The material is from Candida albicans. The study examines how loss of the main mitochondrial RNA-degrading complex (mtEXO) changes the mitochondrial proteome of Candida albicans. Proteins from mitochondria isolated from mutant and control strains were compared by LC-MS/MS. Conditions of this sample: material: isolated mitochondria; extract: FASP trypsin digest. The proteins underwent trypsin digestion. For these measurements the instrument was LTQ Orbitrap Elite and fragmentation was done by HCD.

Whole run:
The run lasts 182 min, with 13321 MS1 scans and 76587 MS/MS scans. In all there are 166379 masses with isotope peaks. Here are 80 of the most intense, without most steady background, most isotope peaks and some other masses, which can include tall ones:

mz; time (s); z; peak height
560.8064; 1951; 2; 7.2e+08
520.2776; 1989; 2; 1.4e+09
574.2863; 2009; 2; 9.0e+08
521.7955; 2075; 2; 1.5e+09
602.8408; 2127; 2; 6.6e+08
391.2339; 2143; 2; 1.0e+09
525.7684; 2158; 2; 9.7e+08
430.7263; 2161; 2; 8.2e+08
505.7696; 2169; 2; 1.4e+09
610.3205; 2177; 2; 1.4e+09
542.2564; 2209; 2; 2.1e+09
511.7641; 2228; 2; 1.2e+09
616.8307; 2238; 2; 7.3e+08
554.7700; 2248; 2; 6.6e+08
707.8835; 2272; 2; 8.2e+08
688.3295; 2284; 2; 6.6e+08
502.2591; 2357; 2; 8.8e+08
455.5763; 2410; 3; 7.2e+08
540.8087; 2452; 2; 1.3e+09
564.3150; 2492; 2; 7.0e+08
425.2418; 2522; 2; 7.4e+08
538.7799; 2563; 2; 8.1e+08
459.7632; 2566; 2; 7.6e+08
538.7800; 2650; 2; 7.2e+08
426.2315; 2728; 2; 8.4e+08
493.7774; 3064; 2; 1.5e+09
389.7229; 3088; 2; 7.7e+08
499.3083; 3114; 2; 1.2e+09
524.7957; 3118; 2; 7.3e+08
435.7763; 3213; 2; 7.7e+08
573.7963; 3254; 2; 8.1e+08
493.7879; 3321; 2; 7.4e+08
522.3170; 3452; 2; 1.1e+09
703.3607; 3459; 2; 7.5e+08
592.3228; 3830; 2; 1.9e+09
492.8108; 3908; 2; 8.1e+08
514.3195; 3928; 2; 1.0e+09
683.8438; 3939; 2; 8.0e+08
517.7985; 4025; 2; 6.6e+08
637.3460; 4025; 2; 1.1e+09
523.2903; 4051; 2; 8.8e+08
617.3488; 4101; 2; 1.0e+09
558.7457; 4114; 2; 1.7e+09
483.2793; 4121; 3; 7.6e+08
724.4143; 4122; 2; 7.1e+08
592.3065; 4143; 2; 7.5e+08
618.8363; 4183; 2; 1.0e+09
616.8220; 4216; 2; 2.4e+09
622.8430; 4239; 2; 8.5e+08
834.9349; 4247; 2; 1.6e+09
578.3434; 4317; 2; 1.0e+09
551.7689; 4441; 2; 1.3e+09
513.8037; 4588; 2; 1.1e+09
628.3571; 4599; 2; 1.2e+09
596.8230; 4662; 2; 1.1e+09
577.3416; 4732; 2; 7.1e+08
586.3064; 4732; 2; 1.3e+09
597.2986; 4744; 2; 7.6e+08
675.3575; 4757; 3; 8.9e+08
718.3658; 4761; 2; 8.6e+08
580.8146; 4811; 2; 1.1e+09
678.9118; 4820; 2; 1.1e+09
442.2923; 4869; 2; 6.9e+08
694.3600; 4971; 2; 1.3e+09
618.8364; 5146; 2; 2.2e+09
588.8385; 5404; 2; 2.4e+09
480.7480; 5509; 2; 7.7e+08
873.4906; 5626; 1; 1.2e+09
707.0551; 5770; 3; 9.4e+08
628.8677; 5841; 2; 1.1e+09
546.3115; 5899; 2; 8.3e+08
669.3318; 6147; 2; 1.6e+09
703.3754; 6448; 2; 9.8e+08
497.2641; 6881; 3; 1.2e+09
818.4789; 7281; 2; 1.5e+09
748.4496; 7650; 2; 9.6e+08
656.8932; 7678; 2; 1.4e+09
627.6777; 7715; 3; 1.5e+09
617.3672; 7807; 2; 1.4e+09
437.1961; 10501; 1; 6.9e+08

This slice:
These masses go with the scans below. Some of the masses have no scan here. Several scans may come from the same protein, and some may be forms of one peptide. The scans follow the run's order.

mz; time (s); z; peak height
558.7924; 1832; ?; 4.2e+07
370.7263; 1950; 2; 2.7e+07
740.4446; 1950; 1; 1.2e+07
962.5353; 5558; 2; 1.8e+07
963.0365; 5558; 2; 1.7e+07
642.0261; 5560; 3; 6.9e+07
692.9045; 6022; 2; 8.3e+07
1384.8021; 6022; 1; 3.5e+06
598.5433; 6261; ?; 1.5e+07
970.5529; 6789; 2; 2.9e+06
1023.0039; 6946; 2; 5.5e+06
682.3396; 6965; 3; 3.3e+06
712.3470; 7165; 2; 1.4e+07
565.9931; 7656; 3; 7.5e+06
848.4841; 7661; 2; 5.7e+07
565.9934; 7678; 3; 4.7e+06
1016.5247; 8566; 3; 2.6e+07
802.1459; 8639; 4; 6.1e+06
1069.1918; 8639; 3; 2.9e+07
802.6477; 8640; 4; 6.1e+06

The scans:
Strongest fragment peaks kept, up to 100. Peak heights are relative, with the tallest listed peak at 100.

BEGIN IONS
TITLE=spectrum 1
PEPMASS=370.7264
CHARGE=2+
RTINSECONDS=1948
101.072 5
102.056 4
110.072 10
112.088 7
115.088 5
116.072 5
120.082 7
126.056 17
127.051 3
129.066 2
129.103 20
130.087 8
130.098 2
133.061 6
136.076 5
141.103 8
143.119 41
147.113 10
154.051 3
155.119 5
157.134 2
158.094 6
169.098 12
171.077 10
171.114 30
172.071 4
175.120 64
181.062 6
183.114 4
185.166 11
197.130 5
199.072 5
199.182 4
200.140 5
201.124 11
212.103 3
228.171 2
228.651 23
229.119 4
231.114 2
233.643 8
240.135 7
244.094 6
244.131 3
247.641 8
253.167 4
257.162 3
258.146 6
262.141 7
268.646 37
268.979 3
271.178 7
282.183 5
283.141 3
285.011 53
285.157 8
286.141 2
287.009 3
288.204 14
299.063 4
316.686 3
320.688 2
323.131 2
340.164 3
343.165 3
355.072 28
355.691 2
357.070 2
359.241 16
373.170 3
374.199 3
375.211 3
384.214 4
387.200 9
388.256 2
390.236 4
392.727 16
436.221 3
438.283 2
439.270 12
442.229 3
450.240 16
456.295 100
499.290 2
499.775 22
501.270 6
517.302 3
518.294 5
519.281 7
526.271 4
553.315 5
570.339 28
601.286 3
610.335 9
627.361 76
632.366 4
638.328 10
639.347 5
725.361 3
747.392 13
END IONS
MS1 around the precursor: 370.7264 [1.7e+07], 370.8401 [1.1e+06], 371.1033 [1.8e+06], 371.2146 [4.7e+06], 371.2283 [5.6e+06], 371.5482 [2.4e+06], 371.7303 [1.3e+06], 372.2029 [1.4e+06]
What each peak is: {"175.120": "y1", "288.204": "y2", "359.241": "y3", "456.295": "y4", "228.651": "y4++", "570.339": "y5", "627.361": "y6", "171.114": "b2", "285.157": "b3", "158.094": "y1-NH3", "271.178": "y2-NH3", "438.283": "y4-H2O", "439.270": "y4-NH3", "553.315": "y5-NH3", "610.335": "y6-NH3", "436.221": "b5-NH3", "143.119": "a2", "257.162": "a3", "141.103": "int(PA-CO)", "169.098": "int(PA)", "172.071": "int(GN)", "212.103": "int(NP)", "282.183": "int(PAL)", "283.141": "int(NPA)", "340.164": "int(GNPA)", "112.088": "immonium R-NH3"}
Peptide call: LGNPALR
Assignment confidence: confident, 99%

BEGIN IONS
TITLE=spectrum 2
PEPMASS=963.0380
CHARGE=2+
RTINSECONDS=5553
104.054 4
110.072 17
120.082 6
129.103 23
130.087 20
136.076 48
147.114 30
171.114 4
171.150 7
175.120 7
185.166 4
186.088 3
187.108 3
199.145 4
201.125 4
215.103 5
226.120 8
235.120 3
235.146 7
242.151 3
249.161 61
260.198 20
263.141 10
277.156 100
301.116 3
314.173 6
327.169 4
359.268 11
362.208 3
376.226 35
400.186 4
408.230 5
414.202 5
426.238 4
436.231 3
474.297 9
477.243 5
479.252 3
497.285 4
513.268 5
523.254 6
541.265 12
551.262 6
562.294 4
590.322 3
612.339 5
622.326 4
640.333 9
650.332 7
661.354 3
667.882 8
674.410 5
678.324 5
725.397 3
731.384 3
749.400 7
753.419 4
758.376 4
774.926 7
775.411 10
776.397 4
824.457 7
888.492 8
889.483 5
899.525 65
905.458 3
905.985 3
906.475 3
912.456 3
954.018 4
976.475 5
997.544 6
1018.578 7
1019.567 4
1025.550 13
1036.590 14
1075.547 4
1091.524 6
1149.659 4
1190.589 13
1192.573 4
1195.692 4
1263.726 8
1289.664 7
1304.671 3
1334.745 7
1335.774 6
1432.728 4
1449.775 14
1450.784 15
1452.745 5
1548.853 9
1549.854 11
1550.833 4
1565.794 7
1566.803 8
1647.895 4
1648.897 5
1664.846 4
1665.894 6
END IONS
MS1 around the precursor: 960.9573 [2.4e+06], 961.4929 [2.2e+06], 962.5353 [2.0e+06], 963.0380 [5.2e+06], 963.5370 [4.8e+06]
What each peak is: {"147.114": "y1", "260.198": "y2", "359.268": "y3", "474.297": "y4", "674.410": "y6", "899.525": "y8", "1036.590": "y9", "1149.659": "y10", "1263.726": "y11", "1334.745": "y12", "667.882": "y12++", "1449.775": "y13", "725.397": "y13++", "1548.853": "y14", "774.926": "y14++", "1647.895": "y15", "824.457": "y15++", "905.985": "y16++", "277.156": "b2", "376.226": "b3", "590.322": "b5", "661.354": "b6", "775.411": "b7", "888.492": "b8", "1025.550": "b9", "513.268": "b9++", "1450.784": "b13", "1565.794": "b14", "1664.846": "b15", "889.483": "b16++", "129.103": "y1-H2O", "130.087": "y1-NH3", "1018.578": "y9-H2O", "1019.567": "y9-NH3", "1432.728": "y13-NH3", "758.376": "b7-NH3", "249.161": "a2", "954.018": "parent-NH3++", "171.150": "int(VV-CO)", "186.088": "int(AN)", "187.108": "int(VD-CO)", "199.145": "int(VV)", "201.125": "int(TV)", "215.103": "int(VD)", "226.120": "int(PQ)", "235.120": "int(HP)", "235.146": "int(YV-CO)", "263.141": "int(YV)", "301.116": "int(DAN)", "314.173": "int(VVD)", "327.169": "int(PQT)", "362.208": "int(YVV)", "400.186": "int(VDAN)", "414.202": "int(DANL)", "426.238": "int(PQTV)", "436.231": "int(ANLH)", "541.265": "int(PQTVD)", "640.333": "int(PQTVDV)", "110.072": "immonium H", "136.076": "immonium Y", "1549.854": "y14 isotope", "1566.803": "b14 isotope", "1648.897": "y15 isotope"}
Peptide call: IYVVDANLHPQTVDVIK via the M+1 peak
Assignment confidence: confident, 99%

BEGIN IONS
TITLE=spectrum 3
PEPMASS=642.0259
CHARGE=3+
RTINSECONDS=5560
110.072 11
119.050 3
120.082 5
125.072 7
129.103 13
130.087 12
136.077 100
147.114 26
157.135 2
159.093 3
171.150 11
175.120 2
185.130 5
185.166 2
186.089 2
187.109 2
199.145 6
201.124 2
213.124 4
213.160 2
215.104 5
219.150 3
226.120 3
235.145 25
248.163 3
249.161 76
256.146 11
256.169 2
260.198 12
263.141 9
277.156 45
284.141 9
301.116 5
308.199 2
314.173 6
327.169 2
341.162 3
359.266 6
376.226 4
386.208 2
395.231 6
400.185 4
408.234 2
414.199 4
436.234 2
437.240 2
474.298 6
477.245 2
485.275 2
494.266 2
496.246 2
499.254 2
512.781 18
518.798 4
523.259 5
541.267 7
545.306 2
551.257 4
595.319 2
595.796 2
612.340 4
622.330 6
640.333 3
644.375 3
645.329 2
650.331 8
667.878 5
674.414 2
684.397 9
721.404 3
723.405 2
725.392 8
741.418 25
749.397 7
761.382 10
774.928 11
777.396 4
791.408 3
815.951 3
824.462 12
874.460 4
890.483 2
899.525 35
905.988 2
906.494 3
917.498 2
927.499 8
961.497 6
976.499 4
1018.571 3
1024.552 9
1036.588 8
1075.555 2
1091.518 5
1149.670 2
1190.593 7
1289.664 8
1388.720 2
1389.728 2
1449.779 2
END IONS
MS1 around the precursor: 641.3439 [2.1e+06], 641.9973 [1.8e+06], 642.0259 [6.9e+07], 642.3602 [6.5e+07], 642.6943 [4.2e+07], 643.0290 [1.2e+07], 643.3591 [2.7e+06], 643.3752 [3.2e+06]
What each peak is: {"147.114": "y1", "260.198": "y2", "359.266": "y3", "474.298": "y4", "674.414": "y6", "899.525": "y8", "1036.588": "y9", "518.798": "y9++", "1149.670": "y10", "667.878": "y12++", "1449.779": "y13", "725.392": "y13++", "774.928": "y14++", "824.462": "y15++", "905.988": "y16++", "277.156": "b2", "376.226": "b3", "129.103": "y1-H2O", "130.087": "y1-NH3", "1018.571": "y9-H2O", "815.951": "y15-NH3++", "249.161": "a2", "171.150": "int(VV-CO)", "185.166": "int(VI-CO)", "186.089": "int(AN)", "187.109": "int(VD-CO)", "199.145": "int(VV)", "201.124": "int(TV)", "213.160": "int(VI)", "215.104": "int(VD)", "226.120": "int(PQ)", "235.145": "int(YV-CO)", "263.141": "int(YV)", "301.116": "int(DAN)", "314.173": "int(VVD)", "327.169": "int(PQT)", "400.185": "int(VDAN)", "414.199": "int(DANL)", "436.234": "int(ANLH)", "541.267": "int(PQTVD)", "640.333": "int(PQTVDV)", "110.072": "immonium H", "136.077": "immonium Y", "906.494": "y16++ isotope"}
Peptide call: IYVVDANLHPQTVDVIK
Assignment confidence: confident, 99%

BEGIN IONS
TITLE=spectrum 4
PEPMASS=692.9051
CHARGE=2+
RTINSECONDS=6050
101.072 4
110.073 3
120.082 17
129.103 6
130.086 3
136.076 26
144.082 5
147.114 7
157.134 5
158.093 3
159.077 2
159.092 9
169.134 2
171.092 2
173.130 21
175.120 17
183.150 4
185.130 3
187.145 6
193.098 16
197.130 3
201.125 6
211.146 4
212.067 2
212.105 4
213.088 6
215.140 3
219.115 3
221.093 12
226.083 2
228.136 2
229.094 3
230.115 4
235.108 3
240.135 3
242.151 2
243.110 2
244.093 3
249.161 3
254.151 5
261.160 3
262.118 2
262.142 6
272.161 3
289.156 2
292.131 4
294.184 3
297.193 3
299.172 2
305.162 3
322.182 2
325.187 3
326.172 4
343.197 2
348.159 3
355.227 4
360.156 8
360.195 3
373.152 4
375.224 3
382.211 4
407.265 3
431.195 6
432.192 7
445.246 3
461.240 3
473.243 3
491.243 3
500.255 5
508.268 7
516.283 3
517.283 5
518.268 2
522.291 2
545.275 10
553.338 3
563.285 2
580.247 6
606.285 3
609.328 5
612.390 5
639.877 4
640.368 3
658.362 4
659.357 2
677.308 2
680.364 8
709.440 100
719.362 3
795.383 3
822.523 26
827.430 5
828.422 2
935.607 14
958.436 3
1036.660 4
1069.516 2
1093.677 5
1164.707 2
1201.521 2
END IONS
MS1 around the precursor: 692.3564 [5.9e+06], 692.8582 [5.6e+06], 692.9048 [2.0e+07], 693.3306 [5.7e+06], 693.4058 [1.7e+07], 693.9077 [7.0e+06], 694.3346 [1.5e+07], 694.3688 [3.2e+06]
What each peak is: {"175.120": "y1", "612.390": "y5", "709.440": "y6", "355.227": "y6++", "822.523": "y7", "935.607": "y8", "1036.660": "y9", "1093.677": "y10", "1164.707": "y11", "221.093": "b2", "292.131": "b3", "563.285": "b6", "158.093": "y1-NH3", "432.192": "b5-H2O", "545.275": "b6-H2O", "658.362": "b7-H2O", "193.098": "a2", "159.077": "int(GT)", "169.134": "int(PV-CO)", "183.150": "int(LP-CO)", "187.145": "int(TL-CO)", "197.130": "int(PV)", "211.146": "int(LP)", "212.105": "int(AGT-H2O)", "215.140": "int(TL)", "230.115": "int(AGT)", "235.108": "int(YA)", "242.151": "int(IQ)", "254.151": "int(GTL-H2O)", "272.161": "int(GTL)", "294.184": "int(PPV)", "343.197": "int(AGTL)", "407.265": "int(LPPV)", "101.072": "immonium Q", "136.076": "immonium Y"}
Peptide call: GYAGTLLPPVIQR
Assignment confidence: confident, 99%
Probable second peptide in the scan: SLNNQFASFIDK (2+, m/z 692.36): y1 147.114, b2 201.125, y2 262.142, y3 375.224, y4 522.291, y5 609.328, y6 680.364, y7 827.430

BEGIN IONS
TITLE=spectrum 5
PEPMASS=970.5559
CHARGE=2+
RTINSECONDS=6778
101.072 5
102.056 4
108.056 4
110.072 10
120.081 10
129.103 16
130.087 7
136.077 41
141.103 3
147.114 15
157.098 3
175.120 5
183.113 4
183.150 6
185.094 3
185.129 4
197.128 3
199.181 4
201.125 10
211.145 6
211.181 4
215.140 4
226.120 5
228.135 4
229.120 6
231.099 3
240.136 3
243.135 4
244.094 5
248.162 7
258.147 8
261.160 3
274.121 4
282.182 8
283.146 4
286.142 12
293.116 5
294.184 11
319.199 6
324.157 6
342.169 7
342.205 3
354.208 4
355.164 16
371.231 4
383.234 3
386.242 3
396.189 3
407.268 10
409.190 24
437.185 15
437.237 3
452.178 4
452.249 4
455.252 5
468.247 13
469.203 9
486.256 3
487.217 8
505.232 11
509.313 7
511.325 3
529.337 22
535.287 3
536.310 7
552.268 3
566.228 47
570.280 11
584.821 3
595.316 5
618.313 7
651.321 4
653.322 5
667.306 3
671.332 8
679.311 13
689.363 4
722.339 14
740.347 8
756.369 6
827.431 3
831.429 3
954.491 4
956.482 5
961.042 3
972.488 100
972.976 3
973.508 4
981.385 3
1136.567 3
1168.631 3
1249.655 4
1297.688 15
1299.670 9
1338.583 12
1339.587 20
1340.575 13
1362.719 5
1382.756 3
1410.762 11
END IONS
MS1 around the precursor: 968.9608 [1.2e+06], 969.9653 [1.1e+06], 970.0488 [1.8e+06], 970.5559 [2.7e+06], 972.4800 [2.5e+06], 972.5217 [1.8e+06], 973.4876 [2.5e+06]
What each peak is: {"147.114": "y1", "248.162": "y2", "319.199": "y3", "529.337": "y5", "827.431": "b8", "956.482": "b9", "535.287": "b10++", "1168.631": "b11", "584.821": "b11++", "1297.688": "b12", "1410.762": "b13", "129.103": "y1-H2O", "130.087": "y1-NH3", "511.325": "y5-H2O", "961.042": "parent-H2O++", "102.056": "immonium E"}
Peptide call: SRAENIGVEIVEIPLATK via the M+1 peak
Assignment confidence: fairly confident, 85%

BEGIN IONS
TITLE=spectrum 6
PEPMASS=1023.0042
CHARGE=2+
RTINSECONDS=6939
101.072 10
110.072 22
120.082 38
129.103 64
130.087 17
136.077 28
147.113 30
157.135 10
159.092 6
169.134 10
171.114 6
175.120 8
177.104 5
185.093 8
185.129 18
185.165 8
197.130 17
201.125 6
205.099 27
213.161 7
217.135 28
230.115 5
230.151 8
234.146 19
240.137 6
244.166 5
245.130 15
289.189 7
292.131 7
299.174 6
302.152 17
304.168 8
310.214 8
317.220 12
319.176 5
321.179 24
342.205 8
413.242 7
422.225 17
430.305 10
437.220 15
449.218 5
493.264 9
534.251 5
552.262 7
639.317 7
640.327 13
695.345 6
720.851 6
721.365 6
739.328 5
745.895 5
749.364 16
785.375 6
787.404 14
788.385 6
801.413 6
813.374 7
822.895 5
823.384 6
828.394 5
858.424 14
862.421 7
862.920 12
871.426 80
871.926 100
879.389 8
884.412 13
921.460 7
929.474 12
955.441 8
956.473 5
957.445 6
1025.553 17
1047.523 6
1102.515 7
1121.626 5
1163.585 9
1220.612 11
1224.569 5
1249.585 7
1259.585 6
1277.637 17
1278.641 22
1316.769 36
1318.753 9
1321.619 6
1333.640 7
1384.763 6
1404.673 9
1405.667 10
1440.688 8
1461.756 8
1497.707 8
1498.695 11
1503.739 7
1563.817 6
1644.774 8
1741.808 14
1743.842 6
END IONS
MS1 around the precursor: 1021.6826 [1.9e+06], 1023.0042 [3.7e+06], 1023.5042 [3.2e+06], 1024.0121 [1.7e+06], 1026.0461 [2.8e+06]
What each peak is: {"147.113": "y1", "234.146": "y2", "321.179": "y3", "422.225": "y4", "493.264": "y5", "640.327": "y6", "787.404": "y7", "858.424": "y8", "929.474": "y9", "1163.585": "y11", "1220.612": "y12", "1277.637": "y13", "639.317": "y13++", "1440.688": "y14", "720.851": "y14++", "1497.707": "y15", "749.364": "y15++", "1644.774": "y16", "822.895": "y16++", "1741.808": "y17", "871.426": "y17++", "205.099": "b2", "304.168": "b3", "1405.667": "b14", "862.920": "b17++", "129.103": "y1-H2O", "130.087": "y1-NH3", "862.421": "y17-H2O++", "177.104": "a2", "169.134": "int(VP-CO)", "197.130": "int(VP)", "217.135": "int(PF-CO)", "245.130": "int(PF)", "302.152": "int(PFG)", "437.220": "int(AAFF)", "110.072": "immonium H", "120.082": "immonium F", "136.077": "immonium Y", "871.926": "y17++ isotope", "1278.641": "y13 isotope"}
Peptide call: FGVPFGYGGPHAAFFATSSK
Assignment confidence: confident, 99%

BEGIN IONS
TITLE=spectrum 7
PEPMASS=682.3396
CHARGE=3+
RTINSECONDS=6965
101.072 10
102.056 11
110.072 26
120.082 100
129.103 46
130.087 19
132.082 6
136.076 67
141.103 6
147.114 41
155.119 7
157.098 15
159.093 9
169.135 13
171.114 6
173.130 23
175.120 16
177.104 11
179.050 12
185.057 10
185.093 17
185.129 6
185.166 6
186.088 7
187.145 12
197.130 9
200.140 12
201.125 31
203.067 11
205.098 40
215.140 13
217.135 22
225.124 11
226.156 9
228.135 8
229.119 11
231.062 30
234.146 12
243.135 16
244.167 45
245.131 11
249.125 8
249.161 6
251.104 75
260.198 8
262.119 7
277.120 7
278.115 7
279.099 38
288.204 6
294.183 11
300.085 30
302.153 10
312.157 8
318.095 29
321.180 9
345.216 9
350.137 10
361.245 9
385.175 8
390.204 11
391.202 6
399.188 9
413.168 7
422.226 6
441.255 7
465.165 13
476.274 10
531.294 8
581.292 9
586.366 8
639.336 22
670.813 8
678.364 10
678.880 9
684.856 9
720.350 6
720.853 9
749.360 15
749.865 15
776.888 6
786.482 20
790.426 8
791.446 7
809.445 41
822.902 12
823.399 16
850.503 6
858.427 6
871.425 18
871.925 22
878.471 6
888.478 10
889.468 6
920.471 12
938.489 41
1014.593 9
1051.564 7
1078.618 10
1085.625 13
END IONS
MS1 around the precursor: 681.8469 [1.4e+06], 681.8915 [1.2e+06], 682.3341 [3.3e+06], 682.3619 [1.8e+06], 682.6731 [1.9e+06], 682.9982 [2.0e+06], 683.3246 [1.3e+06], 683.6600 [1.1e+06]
The same neutral mass as scan 6, in a different charge state and at about the same time. Shared peaks include that scan's y1, y2, y3, y4, y14++, y15++, y16++ and y17++.
What each peak is: {"147.114": "y1", "234.146": "y2", "321.180": "y3", "422.226": "y4", "720.853": "y14++", "749.360": "y15++", "822.902": "y16++", "871.425": "y17++", "205.098": "b2", "129.103": "y1-H2O", "130.087": "y1-NH3", "312.157": "y6-NH3++", "177.104": "a2", "278.115": "int(GYG)", "302.153": "int(PFG)", "110.072": "immonium H", "120.082": "immonium F", "136.076": "immonium Y", "749.865": "y15++ isotope", "823.399": "y16++ isotope", "871.925": "y17++ isotope"}
Peptide call: FGVPFGYGGPHAAFFATSSK
Assignment confidence: confident, 99%

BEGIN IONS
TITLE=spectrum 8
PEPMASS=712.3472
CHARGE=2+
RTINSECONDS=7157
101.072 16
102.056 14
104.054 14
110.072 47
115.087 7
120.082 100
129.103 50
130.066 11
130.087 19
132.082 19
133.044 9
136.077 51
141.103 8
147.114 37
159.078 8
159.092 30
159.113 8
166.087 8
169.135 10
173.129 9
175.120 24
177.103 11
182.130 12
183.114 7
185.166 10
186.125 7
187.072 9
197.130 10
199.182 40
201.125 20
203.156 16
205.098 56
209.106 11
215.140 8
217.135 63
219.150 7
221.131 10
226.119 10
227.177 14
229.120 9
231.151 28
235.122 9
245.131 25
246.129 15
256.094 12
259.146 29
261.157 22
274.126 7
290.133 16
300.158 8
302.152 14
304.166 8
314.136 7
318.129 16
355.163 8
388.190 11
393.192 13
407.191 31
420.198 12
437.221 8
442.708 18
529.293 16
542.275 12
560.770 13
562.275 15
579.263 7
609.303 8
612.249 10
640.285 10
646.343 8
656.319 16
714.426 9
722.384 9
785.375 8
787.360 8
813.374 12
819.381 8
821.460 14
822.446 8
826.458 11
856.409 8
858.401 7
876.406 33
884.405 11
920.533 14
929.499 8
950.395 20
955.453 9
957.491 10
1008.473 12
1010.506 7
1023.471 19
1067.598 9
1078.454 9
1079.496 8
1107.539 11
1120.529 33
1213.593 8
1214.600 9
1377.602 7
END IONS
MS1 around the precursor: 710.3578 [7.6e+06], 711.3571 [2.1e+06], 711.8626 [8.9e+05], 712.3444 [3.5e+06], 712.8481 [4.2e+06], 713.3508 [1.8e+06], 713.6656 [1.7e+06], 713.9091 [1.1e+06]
Relative to scan 6, the neutral mass is about 621.31 Da lighter. Shared peaks include scan 6's b2 and b3. Moved by the same mass: that scan's y7 to 166.087 (y1 here), y11 to 542.275 (y5 here), y13 to 656.319 (y7 here), y14 to 819.381 (y8 here), y15 to 876.406 (y9 here).
What each peak is: {"166.087": "y1", "542.275": "y5", "656.319": "y7", "819.381": "y8", "876.406": "y9", "1023.471": "y10", "1120.529": "y11", "560.770": "y11++", "205.098": "b2", "304.166": "b3", "177.103": "a2", "302.152": "int(PFG)", "579.263": "int(PFGYGG)", "110.072": "immonium H", "120.082": "immonium F", "136.077": "immonium Y"}
Peptide call: FGVPFGYGGPHAAF
Assignment confidence: confident, 99%

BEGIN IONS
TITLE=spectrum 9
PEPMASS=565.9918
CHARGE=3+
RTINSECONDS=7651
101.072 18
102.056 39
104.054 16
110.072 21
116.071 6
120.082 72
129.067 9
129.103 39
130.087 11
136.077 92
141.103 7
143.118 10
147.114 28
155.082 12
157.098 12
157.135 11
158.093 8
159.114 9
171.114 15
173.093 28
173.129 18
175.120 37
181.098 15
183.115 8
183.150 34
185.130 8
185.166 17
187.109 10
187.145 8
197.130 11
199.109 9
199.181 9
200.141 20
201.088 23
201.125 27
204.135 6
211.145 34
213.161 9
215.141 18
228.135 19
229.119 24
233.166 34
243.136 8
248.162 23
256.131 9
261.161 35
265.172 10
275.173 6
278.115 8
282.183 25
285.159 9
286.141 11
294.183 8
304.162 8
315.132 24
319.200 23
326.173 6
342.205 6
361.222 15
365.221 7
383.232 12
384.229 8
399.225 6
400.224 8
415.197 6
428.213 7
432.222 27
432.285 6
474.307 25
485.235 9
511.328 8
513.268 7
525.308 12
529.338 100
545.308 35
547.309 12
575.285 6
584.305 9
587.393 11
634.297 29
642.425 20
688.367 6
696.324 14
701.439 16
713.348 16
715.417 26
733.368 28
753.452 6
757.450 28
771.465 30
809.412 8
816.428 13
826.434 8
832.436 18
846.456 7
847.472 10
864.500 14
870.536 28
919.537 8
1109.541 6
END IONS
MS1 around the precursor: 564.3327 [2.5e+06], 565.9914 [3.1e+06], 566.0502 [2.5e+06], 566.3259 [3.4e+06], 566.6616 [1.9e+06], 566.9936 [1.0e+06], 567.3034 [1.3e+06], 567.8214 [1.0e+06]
What each peak is: {"147.114": "y1", "248.162": "y2", "319.200": "y3", "432.285": "y4", "529.338": "y5", "265.172": "y5++", "642.425": "y6", "771.465": "y7", "870.536": "y8", "201.088": "b2", "315.132": "b3", "428.213": "b4", "485.235": "b5", "584.305": "b6", "713.348": "b7", "826.434": "b8", "129.103": "y1-H2O", "130.087": "y1-NH3", "116.071": "y2-NH3++", "511.328": "y5-H2O", "753.452": "y7-H2O", "696.324": "b7-NH3", "809.412": "b8-NH3", "173.093": "a2", "400.224": "a4", "282.183": "int(PLA)", "285.159": "int(NIG)", "286.141": "int(GVE)", "342.205": "int(VEI)", "383.232": "int(PLAT)", "384.229": "int(NIGV)", "399.225": "int(IGVE)", "102.056": "immonium E"}
Peptide call: AENIGVEIVEIPLATK
Assignment confidence: confident, 99%
Probable second peptide in the scan: TNRFDVVYNLLSVR (3+, m/z 565.98): y1 175.120, y3 361.222, y4 474.307, y5 587.393, b5 634.297, y6 701.439, b6 733.368, b7 832.436, y7 864.500, b9 1109.541

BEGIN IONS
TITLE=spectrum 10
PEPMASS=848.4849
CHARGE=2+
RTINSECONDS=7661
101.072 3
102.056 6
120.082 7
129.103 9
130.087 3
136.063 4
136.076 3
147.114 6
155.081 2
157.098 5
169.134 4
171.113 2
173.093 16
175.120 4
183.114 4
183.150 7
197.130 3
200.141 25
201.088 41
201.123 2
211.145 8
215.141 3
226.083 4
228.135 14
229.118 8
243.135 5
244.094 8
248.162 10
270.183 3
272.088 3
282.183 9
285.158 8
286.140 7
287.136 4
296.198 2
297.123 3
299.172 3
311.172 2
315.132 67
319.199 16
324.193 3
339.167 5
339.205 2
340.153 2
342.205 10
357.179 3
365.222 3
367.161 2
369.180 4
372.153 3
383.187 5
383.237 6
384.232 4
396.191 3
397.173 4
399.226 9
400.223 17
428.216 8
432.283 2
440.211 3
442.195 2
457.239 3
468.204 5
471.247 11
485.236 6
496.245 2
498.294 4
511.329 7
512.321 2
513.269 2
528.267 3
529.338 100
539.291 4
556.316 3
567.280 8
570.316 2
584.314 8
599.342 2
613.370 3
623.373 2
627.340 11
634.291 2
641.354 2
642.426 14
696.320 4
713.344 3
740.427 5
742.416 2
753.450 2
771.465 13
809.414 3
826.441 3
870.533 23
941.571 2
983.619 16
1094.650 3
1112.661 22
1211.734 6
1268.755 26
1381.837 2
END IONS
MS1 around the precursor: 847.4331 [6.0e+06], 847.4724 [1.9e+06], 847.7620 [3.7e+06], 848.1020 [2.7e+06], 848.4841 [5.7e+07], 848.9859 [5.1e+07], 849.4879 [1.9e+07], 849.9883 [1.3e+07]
Same neutral mass as scan 9, in a different charge state and at about the same time. The peaks in common include that scan's y1, y2, y3, y4, y5, y6, y7 and y8.
What each peak is: {"147.114": "y1", "248.162": "y2", "319.199": "y3", "432.283": "y4", "529.338": "y5", "642.426": "y6", "771.465": "y7", "870.533": "y8", "983.619": "y9", "1112.661": "y10", "1211.734": "y11", "1268.755": "y12", "1381.837": "y13", "201.088": "b2", "315.132": "b3", "428.216": "b4", "485.236": "b5", "713.344": "b7", "826.441": "b8", "129.103": "y1-H2O", "130.087": "y1-NH3", "511.329": "y5-H2O", "753.450": "y7-H2O", "1094.650": "y10-H2O", "297.123": "b3-H2O", "567.280": "b6-NH3", "696.320": "b7-NH3", "809.414": "b8-NH3", "173.093": "a2", "287.136": "a3", "400.223": "a4", "457.239": "a5", "157.098": "int(GV)", "171.113": "int(IG)", "183.150": "int(IP-CO)", "200.141": "int(NI-CO)", "201.123": "int(VE-CO)", "211.145": "int(IP)", "215.141": "int(EI-CO)", "226.083": "int(EN-H2O)", "228.135": "int(NI)", "229.118": "int(VE)", "243.135": "int(EI)", "244.094": "int(EN)", "270.183": "int(IGV)", "282.183": "int(PLA)", "285.158": "int(NIG)", "286.140": "int(GVE)", "324.193": "int(VEI-H2O)", "339.167": "int(ENI-H2O)", "342.205": "int(VEI)", "357.179": "int(ENI)", "399.226": "int(IGVE)", "471.247": "int(EIVE)", "102.056": "immonium E"}
Peptide call: AENIGVEIVEIPLATK
Assignment confidence: confident, 99%

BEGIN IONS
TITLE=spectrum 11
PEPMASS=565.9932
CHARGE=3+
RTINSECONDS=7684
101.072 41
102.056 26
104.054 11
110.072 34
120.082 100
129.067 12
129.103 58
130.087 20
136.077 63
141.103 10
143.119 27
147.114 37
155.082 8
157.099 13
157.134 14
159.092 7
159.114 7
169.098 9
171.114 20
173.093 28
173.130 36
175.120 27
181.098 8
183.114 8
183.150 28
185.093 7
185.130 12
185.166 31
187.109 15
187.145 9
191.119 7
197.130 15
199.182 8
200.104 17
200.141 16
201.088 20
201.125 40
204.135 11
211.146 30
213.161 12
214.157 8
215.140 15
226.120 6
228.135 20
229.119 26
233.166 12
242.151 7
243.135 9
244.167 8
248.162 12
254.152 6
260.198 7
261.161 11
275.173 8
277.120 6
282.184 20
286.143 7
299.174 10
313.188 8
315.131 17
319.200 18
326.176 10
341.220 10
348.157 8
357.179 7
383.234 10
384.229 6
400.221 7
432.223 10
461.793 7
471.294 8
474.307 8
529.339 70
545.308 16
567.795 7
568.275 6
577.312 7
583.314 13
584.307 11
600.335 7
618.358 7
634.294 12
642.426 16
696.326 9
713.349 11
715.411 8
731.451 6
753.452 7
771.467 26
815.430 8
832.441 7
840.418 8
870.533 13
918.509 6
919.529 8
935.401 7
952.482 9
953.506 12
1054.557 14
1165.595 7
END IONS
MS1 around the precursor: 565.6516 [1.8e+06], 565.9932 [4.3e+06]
Same neutral mass as scan 10, at another charge and at about the same time. The peaks in common include scan 10's b7, y1, y2, y3, y5, y6, y7 and y8.
What each peak is: {"147.114": "y1", "248.162": "y2", "319.200": "y3", "529.339": "y5", "642.426": "y6", "771.467": "y7", "870.533": "y8", "201.088": "b2", "315.131": "b3", "584.307": "b6", "713.349": "b7", "1054.557": "b10", "129.103": "y1-H2O", "130.087": "y1-NH3", "753.452": "y7-H2O", "696.326": "b7-NH3", "173.093": "a2", "282.184": "int(PLA)", "286.143": "int(GVE)", "357.179": "int(ENI)", "383.234": "int(PLAT)", "384.229": "int(NIGV)", "102.056": "immonium E"}
Peptide call: AENIGVEIVEIPLATK
Assignment confidence: confident, 99%

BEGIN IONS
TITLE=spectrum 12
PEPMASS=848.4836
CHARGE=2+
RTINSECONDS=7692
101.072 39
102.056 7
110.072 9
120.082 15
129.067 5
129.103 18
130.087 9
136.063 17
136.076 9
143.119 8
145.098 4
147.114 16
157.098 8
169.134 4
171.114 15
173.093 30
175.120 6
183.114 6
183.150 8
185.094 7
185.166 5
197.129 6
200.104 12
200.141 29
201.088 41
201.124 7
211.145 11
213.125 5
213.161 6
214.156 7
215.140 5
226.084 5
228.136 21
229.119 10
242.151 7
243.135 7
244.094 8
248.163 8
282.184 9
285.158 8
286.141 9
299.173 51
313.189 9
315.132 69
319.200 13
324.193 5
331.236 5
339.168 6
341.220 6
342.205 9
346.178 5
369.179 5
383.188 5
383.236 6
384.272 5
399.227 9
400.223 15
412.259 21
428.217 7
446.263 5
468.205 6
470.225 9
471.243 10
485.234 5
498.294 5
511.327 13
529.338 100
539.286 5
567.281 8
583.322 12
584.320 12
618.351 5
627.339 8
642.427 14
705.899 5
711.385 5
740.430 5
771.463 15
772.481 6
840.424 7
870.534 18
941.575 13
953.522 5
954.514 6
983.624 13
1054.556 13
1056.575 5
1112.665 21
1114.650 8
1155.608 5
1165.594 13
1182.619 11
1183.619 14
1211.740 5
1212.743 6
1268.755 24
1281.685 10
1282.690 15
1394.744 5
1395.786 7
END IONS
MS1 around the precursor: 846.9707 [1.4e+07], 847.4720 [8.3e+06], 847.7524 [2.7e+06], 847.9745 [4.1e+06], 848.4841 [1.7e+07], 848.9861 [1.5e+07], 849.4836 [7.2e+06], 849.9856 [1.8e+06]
Same neutral mass as scan 9, in a different charge state. Recurring here: scan 9's b5, y1, y2, y3, y5, y6, y7 and y8.
What each peak is: {"147.114": "y1", "248.163": "y2", "319.200": "y3", "529.338": "y5", "642.427": "y6", "771.463": "y7", "870.534": "y8", "983.624": "y9", "1112.665": "y10", "1211.740": "y11", "1268.755": "y12", "201.088": "b2", "315.132": "b3", "428.217": "b4", "485.234": "b5", "1054.556": "b10", "129.103": "y1-H2O", "130.087": "y1-NH3", "511.327": "y5-H2O", "567.281": "b6-NH3", "173.093": "a2", "400.223": "a4", "282.184": "int(PLA)", "285.158": "int(NIG)", "286.141": "int(GVE)", "324.193": "int(VEI-H2O)", "342.205": "int(VEI)", "399.227": "int(IGVE)", "102.056": "immonium E", "1212.743": "y11 isotope"}
Peptide call: AENIGVEIVEIPLATK
Assignment confidence: confident, 99%

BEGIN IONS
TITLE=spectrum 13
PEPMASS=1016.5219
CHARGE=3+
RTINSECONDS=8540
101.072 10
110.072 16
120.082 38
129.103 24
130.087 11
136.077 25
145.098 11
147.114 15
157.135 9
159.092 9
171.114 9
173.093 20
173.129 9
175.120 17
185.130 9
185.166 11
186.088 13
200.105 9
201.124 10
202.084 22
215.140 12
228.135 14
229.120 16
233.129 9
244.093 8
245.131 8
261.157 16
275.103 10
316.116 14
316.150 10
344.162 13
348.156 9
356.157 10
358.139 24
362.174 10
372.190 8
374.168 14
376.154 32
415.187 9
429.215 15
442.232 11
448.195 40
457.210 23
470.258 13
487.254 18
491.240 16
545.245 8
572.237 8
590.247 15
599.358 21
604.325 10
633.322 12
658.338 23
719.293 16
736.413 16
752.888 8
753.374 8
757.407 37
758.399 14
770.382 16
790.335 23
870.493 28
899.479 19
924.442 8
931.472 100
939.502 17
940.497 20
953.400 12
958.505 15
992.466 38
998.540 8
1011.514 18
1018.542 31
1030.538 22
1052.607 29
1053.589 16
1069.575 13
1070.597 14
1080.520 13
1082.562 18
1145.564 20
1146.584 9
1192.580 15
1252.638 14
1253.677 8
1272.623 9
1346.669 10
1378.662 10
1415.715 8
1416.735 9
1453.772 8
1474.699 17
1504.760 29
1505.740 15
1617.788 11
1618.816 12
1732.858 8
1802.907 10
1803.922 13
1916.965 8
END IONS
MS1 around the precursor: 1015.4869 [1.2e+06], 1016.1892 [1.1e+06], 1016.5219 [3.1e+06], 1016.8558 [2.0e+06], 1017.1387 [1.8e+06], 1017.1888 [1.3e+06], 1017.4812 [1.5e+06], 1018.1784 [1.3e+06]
What each peak is: {"147.114": "y1", "599.358": "y6", "736.413": "y7", "899.479": "y8", "998.540": "y9", "1069.575": "y10", "1346.669": "y12", "1504.760": "y14", "752.888": "y14++", "1802.907": "y17", "958.505": "y18++", "173.093": "b2", "374.168": "b4", "487.254": "b5", "129.103": "y1-H2O", "130.087": "y1-NH3", "356.157": "b4-H2O", "145.098": "a2", "101.072": "immonium Q", "110.072": "immonium H", "136.077": "immonium Y", "1803.922": "y17 isotope"}
Peptide call: ATSNIC[+57.0215]TAQALLANISANYAVYHGPQGLK via the M+1 peak
Assignment confidence: tentative, 60%
Other contenders: ATSNIC[+57.0215]TAQALLAN[+0.9840]ISANYAVYHGPQGLK, doubtful, 15%; ATSNIC[+57.0215]TAQALLANISAN[+0.9840]YAVYHGPQGLK, doubtful, 10%
Either deamidation, or the instrument picked a heavier isotope.

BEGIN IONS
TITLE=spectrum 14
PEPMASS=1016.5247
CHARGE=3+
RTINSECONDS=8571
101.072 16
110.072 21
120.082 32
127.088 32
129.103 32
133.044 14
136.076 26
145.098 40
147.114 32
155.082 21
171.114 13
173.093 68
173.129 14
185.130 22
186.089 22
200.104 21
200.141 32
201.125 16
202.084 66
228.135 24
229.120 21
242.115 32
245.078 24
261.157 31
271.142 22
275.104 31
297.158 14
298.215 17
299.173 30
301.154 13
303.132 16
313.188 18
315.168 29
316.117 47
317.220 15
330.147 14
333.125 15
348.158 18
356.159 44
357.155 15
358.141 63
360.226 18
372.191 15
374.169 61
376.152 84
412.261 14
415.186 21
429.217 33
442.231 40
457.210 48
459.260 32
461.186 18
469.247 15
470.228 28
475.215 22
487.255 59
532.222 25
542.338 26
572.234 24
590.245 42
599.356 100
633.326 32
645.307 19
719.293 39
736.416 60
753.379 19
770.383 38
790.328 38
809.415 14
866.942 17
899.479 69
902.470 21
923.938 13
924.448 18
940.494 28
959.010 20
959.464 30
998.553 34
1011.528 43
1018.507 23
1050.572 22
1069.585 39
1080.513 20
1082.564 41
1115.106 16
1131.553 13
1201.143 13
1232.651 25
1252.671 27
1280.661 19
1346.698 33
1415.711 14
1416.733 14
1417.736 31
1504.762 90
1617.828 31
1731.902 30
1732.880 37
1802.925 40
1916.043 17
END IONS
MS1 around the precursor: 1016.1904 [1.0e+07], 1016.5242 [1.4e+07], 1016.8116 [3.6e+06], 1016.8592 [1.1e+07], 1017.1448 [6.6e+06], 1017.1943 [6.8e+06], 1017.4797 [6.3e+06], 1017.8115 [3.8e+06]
What each peak is: {"147.114": "y1", "317.220": "y3", "542.338": "y5", "599.356": "y6", "736.416": "y7", "899.479": "y8", "998.553": "y9", "1069.585": "y10", "1232.651": "y11", "1346.698": "y12", "1417.736": "y13", "1504.762": "y14", "1731.902": "y16", "1802.925": "y17", "1050.572": "y20++", "1280.661": "y24++", "173.093": "b2", "374.169": "b4", "487.255": "b5", "1131.553": "b11", "129.103": "y1-H2O", "155.082": "b2-H2O", "242.115": "b3-H2O", "356.159": "b4-H2O", "469.247": "b5-H2O", "470.228": "b5-NH3", "145.098": "a2", "459.260": "a5", "271.142": "int(AQA)", "297.158": "int(SNI-H2O)", "298.215": "int(ALL)", "299.173": "int(LAN)", "301.154": "int(TAQ)", "303.132": "int(TSN)", "313.188": "int(QAL)", "315.168": "int(SNI)", "333.125": "int(C[+57.0215]TA)", "372.191": "int(TAQA)", "412.261": "int(LLAN)", "461.186": "int(C[+57.0215]TAQ)", "101.072": "immonium Q", "110.072": "immonium H", "133.044": "immonium C(cam)", "136.076": "immonium Y"}
Peptide call: ATSNIC[+57.0215]TAQALLANISANYAVYHGPQGLK via the M+1 peak
Assignment confidence: fairly confident, 85%
Other contenders: ATSNIC[+57.0215]TAQALLAN[+0.9840]ISANYAVYHGPQGLK, doubtful, 10%
Either deamidation, or the instrument picked a heavier isotope.

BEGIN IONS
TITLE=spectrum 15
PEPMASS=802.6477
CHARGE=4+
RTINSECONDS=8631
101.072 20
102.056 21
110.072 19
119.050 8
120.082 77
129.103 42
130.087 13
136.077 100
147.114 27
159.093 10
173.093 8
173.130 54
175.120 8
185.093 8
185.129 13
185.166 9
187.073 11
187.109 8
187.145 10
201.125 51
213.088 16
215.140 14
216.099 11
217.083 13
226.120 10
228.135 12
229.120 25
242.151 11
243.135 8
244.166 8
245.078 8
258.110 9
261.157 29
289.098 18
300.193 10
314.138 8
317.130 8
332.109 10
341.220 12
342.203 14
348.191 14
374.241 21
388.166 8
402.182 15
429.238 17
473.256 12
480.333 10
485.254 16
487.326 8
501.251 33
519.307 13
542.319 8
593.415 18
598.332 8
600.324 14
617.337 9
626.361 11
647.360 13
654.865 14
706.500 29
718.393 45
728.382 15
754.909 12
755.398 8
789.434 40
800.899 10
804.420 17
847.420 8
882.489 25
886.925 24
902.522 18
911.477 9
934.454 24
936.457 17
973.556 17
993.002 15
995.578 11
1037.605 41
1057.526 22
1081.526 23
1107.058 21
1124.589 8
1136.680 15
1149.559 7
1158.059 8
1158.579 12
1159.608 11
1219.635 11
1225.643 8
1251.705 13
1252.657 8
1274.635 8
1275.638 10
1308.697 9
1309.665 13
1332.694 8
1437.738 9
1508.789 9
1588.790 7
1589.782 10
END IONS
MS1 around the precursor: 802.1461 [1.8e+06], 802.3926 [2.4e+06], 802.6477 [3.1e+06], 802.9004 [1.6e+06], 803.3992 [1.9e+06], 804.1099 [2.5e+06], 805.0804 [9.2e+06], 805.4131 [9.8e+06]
What each peak is: {"147.114": "y1", "261.157": "y2", "348.191": "y3", "485.254": "y4", "598.332": "y5", "882.489": "y8", "995.578": "y9", "1124.589": "y10", "1225.643": "y11", "1588.790": "y14", "1158.059": "y21++", "317.130": "b3", "388.166": "b4", "501.251": "b5", "600.324": "b6", "728.382": "b7", "129.103": "y1-H2O", "130.087": "y1-NH3", "993.002": "y18-NH3++", "1149.559": "y21-NH3++", "473.256": "a5", "242.151": "int(GAL)", "289.098": "int(C[+57.0215]GA)", "314.138": "int(PDT)", "341.220": "int(LVQ)", "402.182": "int(C[+57.0215]GAL)", "101.072": "immonium Q", "102.056": "immonium E", "110.072": "immonium H", "120.082": "immonium F", "136.077": "immonium Y", "1589.782": "y14 isotope"}
Peptide call: VC[+57.0215]GALVQYPDTNGEITDFTEIGNILHSNK via the M+2 peak
Assignment confidence: fairly confident, 90%
Other contenders: VC[+57.0215]GALVQYPDTN[+0.9840]GEITDFTEIGNILHSNK via the M+1 peak, doubtful, 10%
Either deamidation, or the instrument picked a heavier isotope.

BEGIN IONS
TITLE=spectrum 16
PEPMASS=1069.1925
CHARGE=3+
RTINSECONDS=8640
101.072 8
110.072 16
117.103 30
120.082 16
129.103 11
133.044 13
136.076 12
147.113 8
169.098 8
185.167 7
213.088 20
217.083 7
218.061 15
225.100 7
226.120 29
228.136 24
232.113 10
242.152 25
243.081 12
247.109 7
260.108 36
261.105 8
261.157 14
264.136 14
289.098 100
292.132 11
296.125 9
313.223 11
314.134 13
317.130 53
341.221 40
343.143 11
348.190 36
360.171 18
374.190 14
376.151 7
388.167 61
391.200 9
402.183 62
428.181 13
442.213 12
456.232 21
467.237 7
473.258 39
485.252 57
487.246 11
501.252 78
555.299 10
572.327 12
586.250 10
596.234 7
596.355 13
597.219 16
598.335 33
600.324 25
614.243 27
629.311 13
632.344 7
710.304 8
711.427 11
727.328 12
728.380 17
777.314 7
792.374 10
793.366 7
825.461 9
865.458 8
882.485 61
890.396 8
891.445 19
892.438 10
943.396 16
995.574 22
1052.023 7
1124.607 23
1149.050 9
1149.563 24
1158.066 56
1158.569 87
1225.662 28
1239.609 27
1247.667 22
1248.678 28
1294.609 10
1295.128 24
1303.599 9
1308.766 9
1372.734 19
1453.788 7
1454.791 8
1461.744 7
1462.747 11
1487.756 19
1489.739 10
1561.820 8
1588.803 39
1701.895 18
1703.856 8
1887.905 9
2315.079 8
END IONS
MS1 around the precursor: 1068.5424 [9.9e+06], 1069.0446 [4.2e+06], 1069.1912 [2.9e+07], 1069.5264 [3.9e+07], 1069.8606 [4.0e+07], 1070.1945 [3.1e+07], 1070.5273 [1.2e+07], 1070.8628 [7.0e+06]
What each peak is: {"147.113": "y1", "261.157": "y2", "348.190": "y3", "485.252": "y4", "598.335": "y5", "711.427": "y6", "825.461": "y7", "882.485": "y8", "995.574": "y9", "1124.607": "y10", "1225.662": "y11", "1372.734": "y12", "1487.756": "y13", "1588.803": "y14", "1701.895": "y15", "1052.023": "y19++", "1158.066": "y21++", "1239.609": "y22++", "260.108": "b2", "317.130": "b3", "388.167": "b4", "501.252": "b5", "600.324": "b6", "728.380": "b7", "891.445": "b8", "129.103": "y1-H2O", "467.237": "y4-H2O", "865.458": "y8-NH3", "1149.050": "y21-H2O++", "1149.563": "y21-NH3++", "1294.609": "y23-H2O++", "1295.128": "y23-NH3++", "232.113": "a2", "360.171": "a4", "473.258": "a5", "572.327": "a6", "213.088": "int(PD)", "217.083": "int(DT)", "218.061": "int(C[+57.0215]G)", "225.100": "int(HS)", "228.136": "int(VQ)", "242.152": "int(GAL)", "264.136": "int(QY-CO)", "289.098": "int(C[+57.0215]GA)", "292.132": "int(QY)", "296.125": "int(PDT-H2O)", "314.134": "int(PDT)", "341.221": "int(LVQ)", "376.151": "int(YPD)", "391.200": "int(VQY)", "402.183": "int(C[+57.0215]GAL)", "428.181": "int(PDTN)", "614.243": "int(PDTNGE)", "101.072": "immonium Q", "110.072": "immonium H", "120.082": "immonium F", "133.044": "immonium C(cam)", "136.076": "immonium Y", "1158.569": "y21++ isotope"}
Peptide call: VC[+57.0215]GALVQYPDTNGEITDFTEIGNILHSNK
Assignment confidence: confident, 99%

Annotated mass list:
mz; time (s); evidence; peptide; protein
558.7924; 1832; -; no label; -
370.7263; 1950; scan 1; LGNPALR; GCV2
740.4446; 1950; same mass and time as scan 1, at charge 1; LGNPALR; GCV2
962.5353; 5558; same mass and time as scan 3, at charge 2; IYVVDANLHPQTVDVIK; GCV2
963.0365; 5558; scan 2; IYVVDANLHPQTVDVIK via the M+1 peak; GCV2
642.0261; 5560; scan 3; IYVVDANLHPQTVDVIK; GCV2
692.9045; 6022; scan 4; GYAGTLLPPVIQR; GCV2
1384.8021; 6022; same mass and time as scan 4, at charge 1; GYAGTLLPPVIQR; GCV2
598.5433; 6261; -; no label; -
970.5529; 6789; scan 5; SRAENIGVEIVEIPLATK via the M+1 peak; GCV2
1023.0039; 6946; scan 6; FGVPFGYGGPHAAFFATSSK; GCV2
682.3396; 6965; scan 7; FGVPFGYGGPHAAFFATSSK; GCV2
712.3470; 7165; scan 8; FGVPFGYGGPHAAF; GCV2
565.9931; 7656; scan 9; AENIGVEIVEIPLATK; GCV2
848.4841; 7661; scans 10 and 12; AENIGVEIVEIPLATK; GCV2
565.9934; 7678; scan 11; AENIGVEIVEIPLATK; GCV2
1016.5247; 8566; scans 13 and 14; ATSNIC[+57.0215]TAQALLANISANYAVYHGPQGLK via the M+1 peak; GCV2
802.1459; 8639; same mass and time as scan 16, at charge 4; VC[+57.0215]GALVQYPDTNGEITDFTEIGNILHSNK; GCV2
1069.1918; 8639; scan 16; VC[+57.0215]GALVQYPDTNGEITDFTEIGNILHSNK; GCV2
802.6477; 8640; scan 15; VC[+57.0215]GALVQYPDTNGEITDFTEIGNILHSNK via the M+2 peak; GCV2

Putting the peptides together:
- Scans 1, 2, 3, 4, 5, 6, 7, 8, 9, 10, 11, 12, 13, 14, 15 and 16: 9 peptides of Glycine cleavage system P protein (GCV2, A0A1D8PE97). These scans cover residues 117-129, 200-234, 247-275, 308-327, 344-350 and 365-393 of its 999 residues.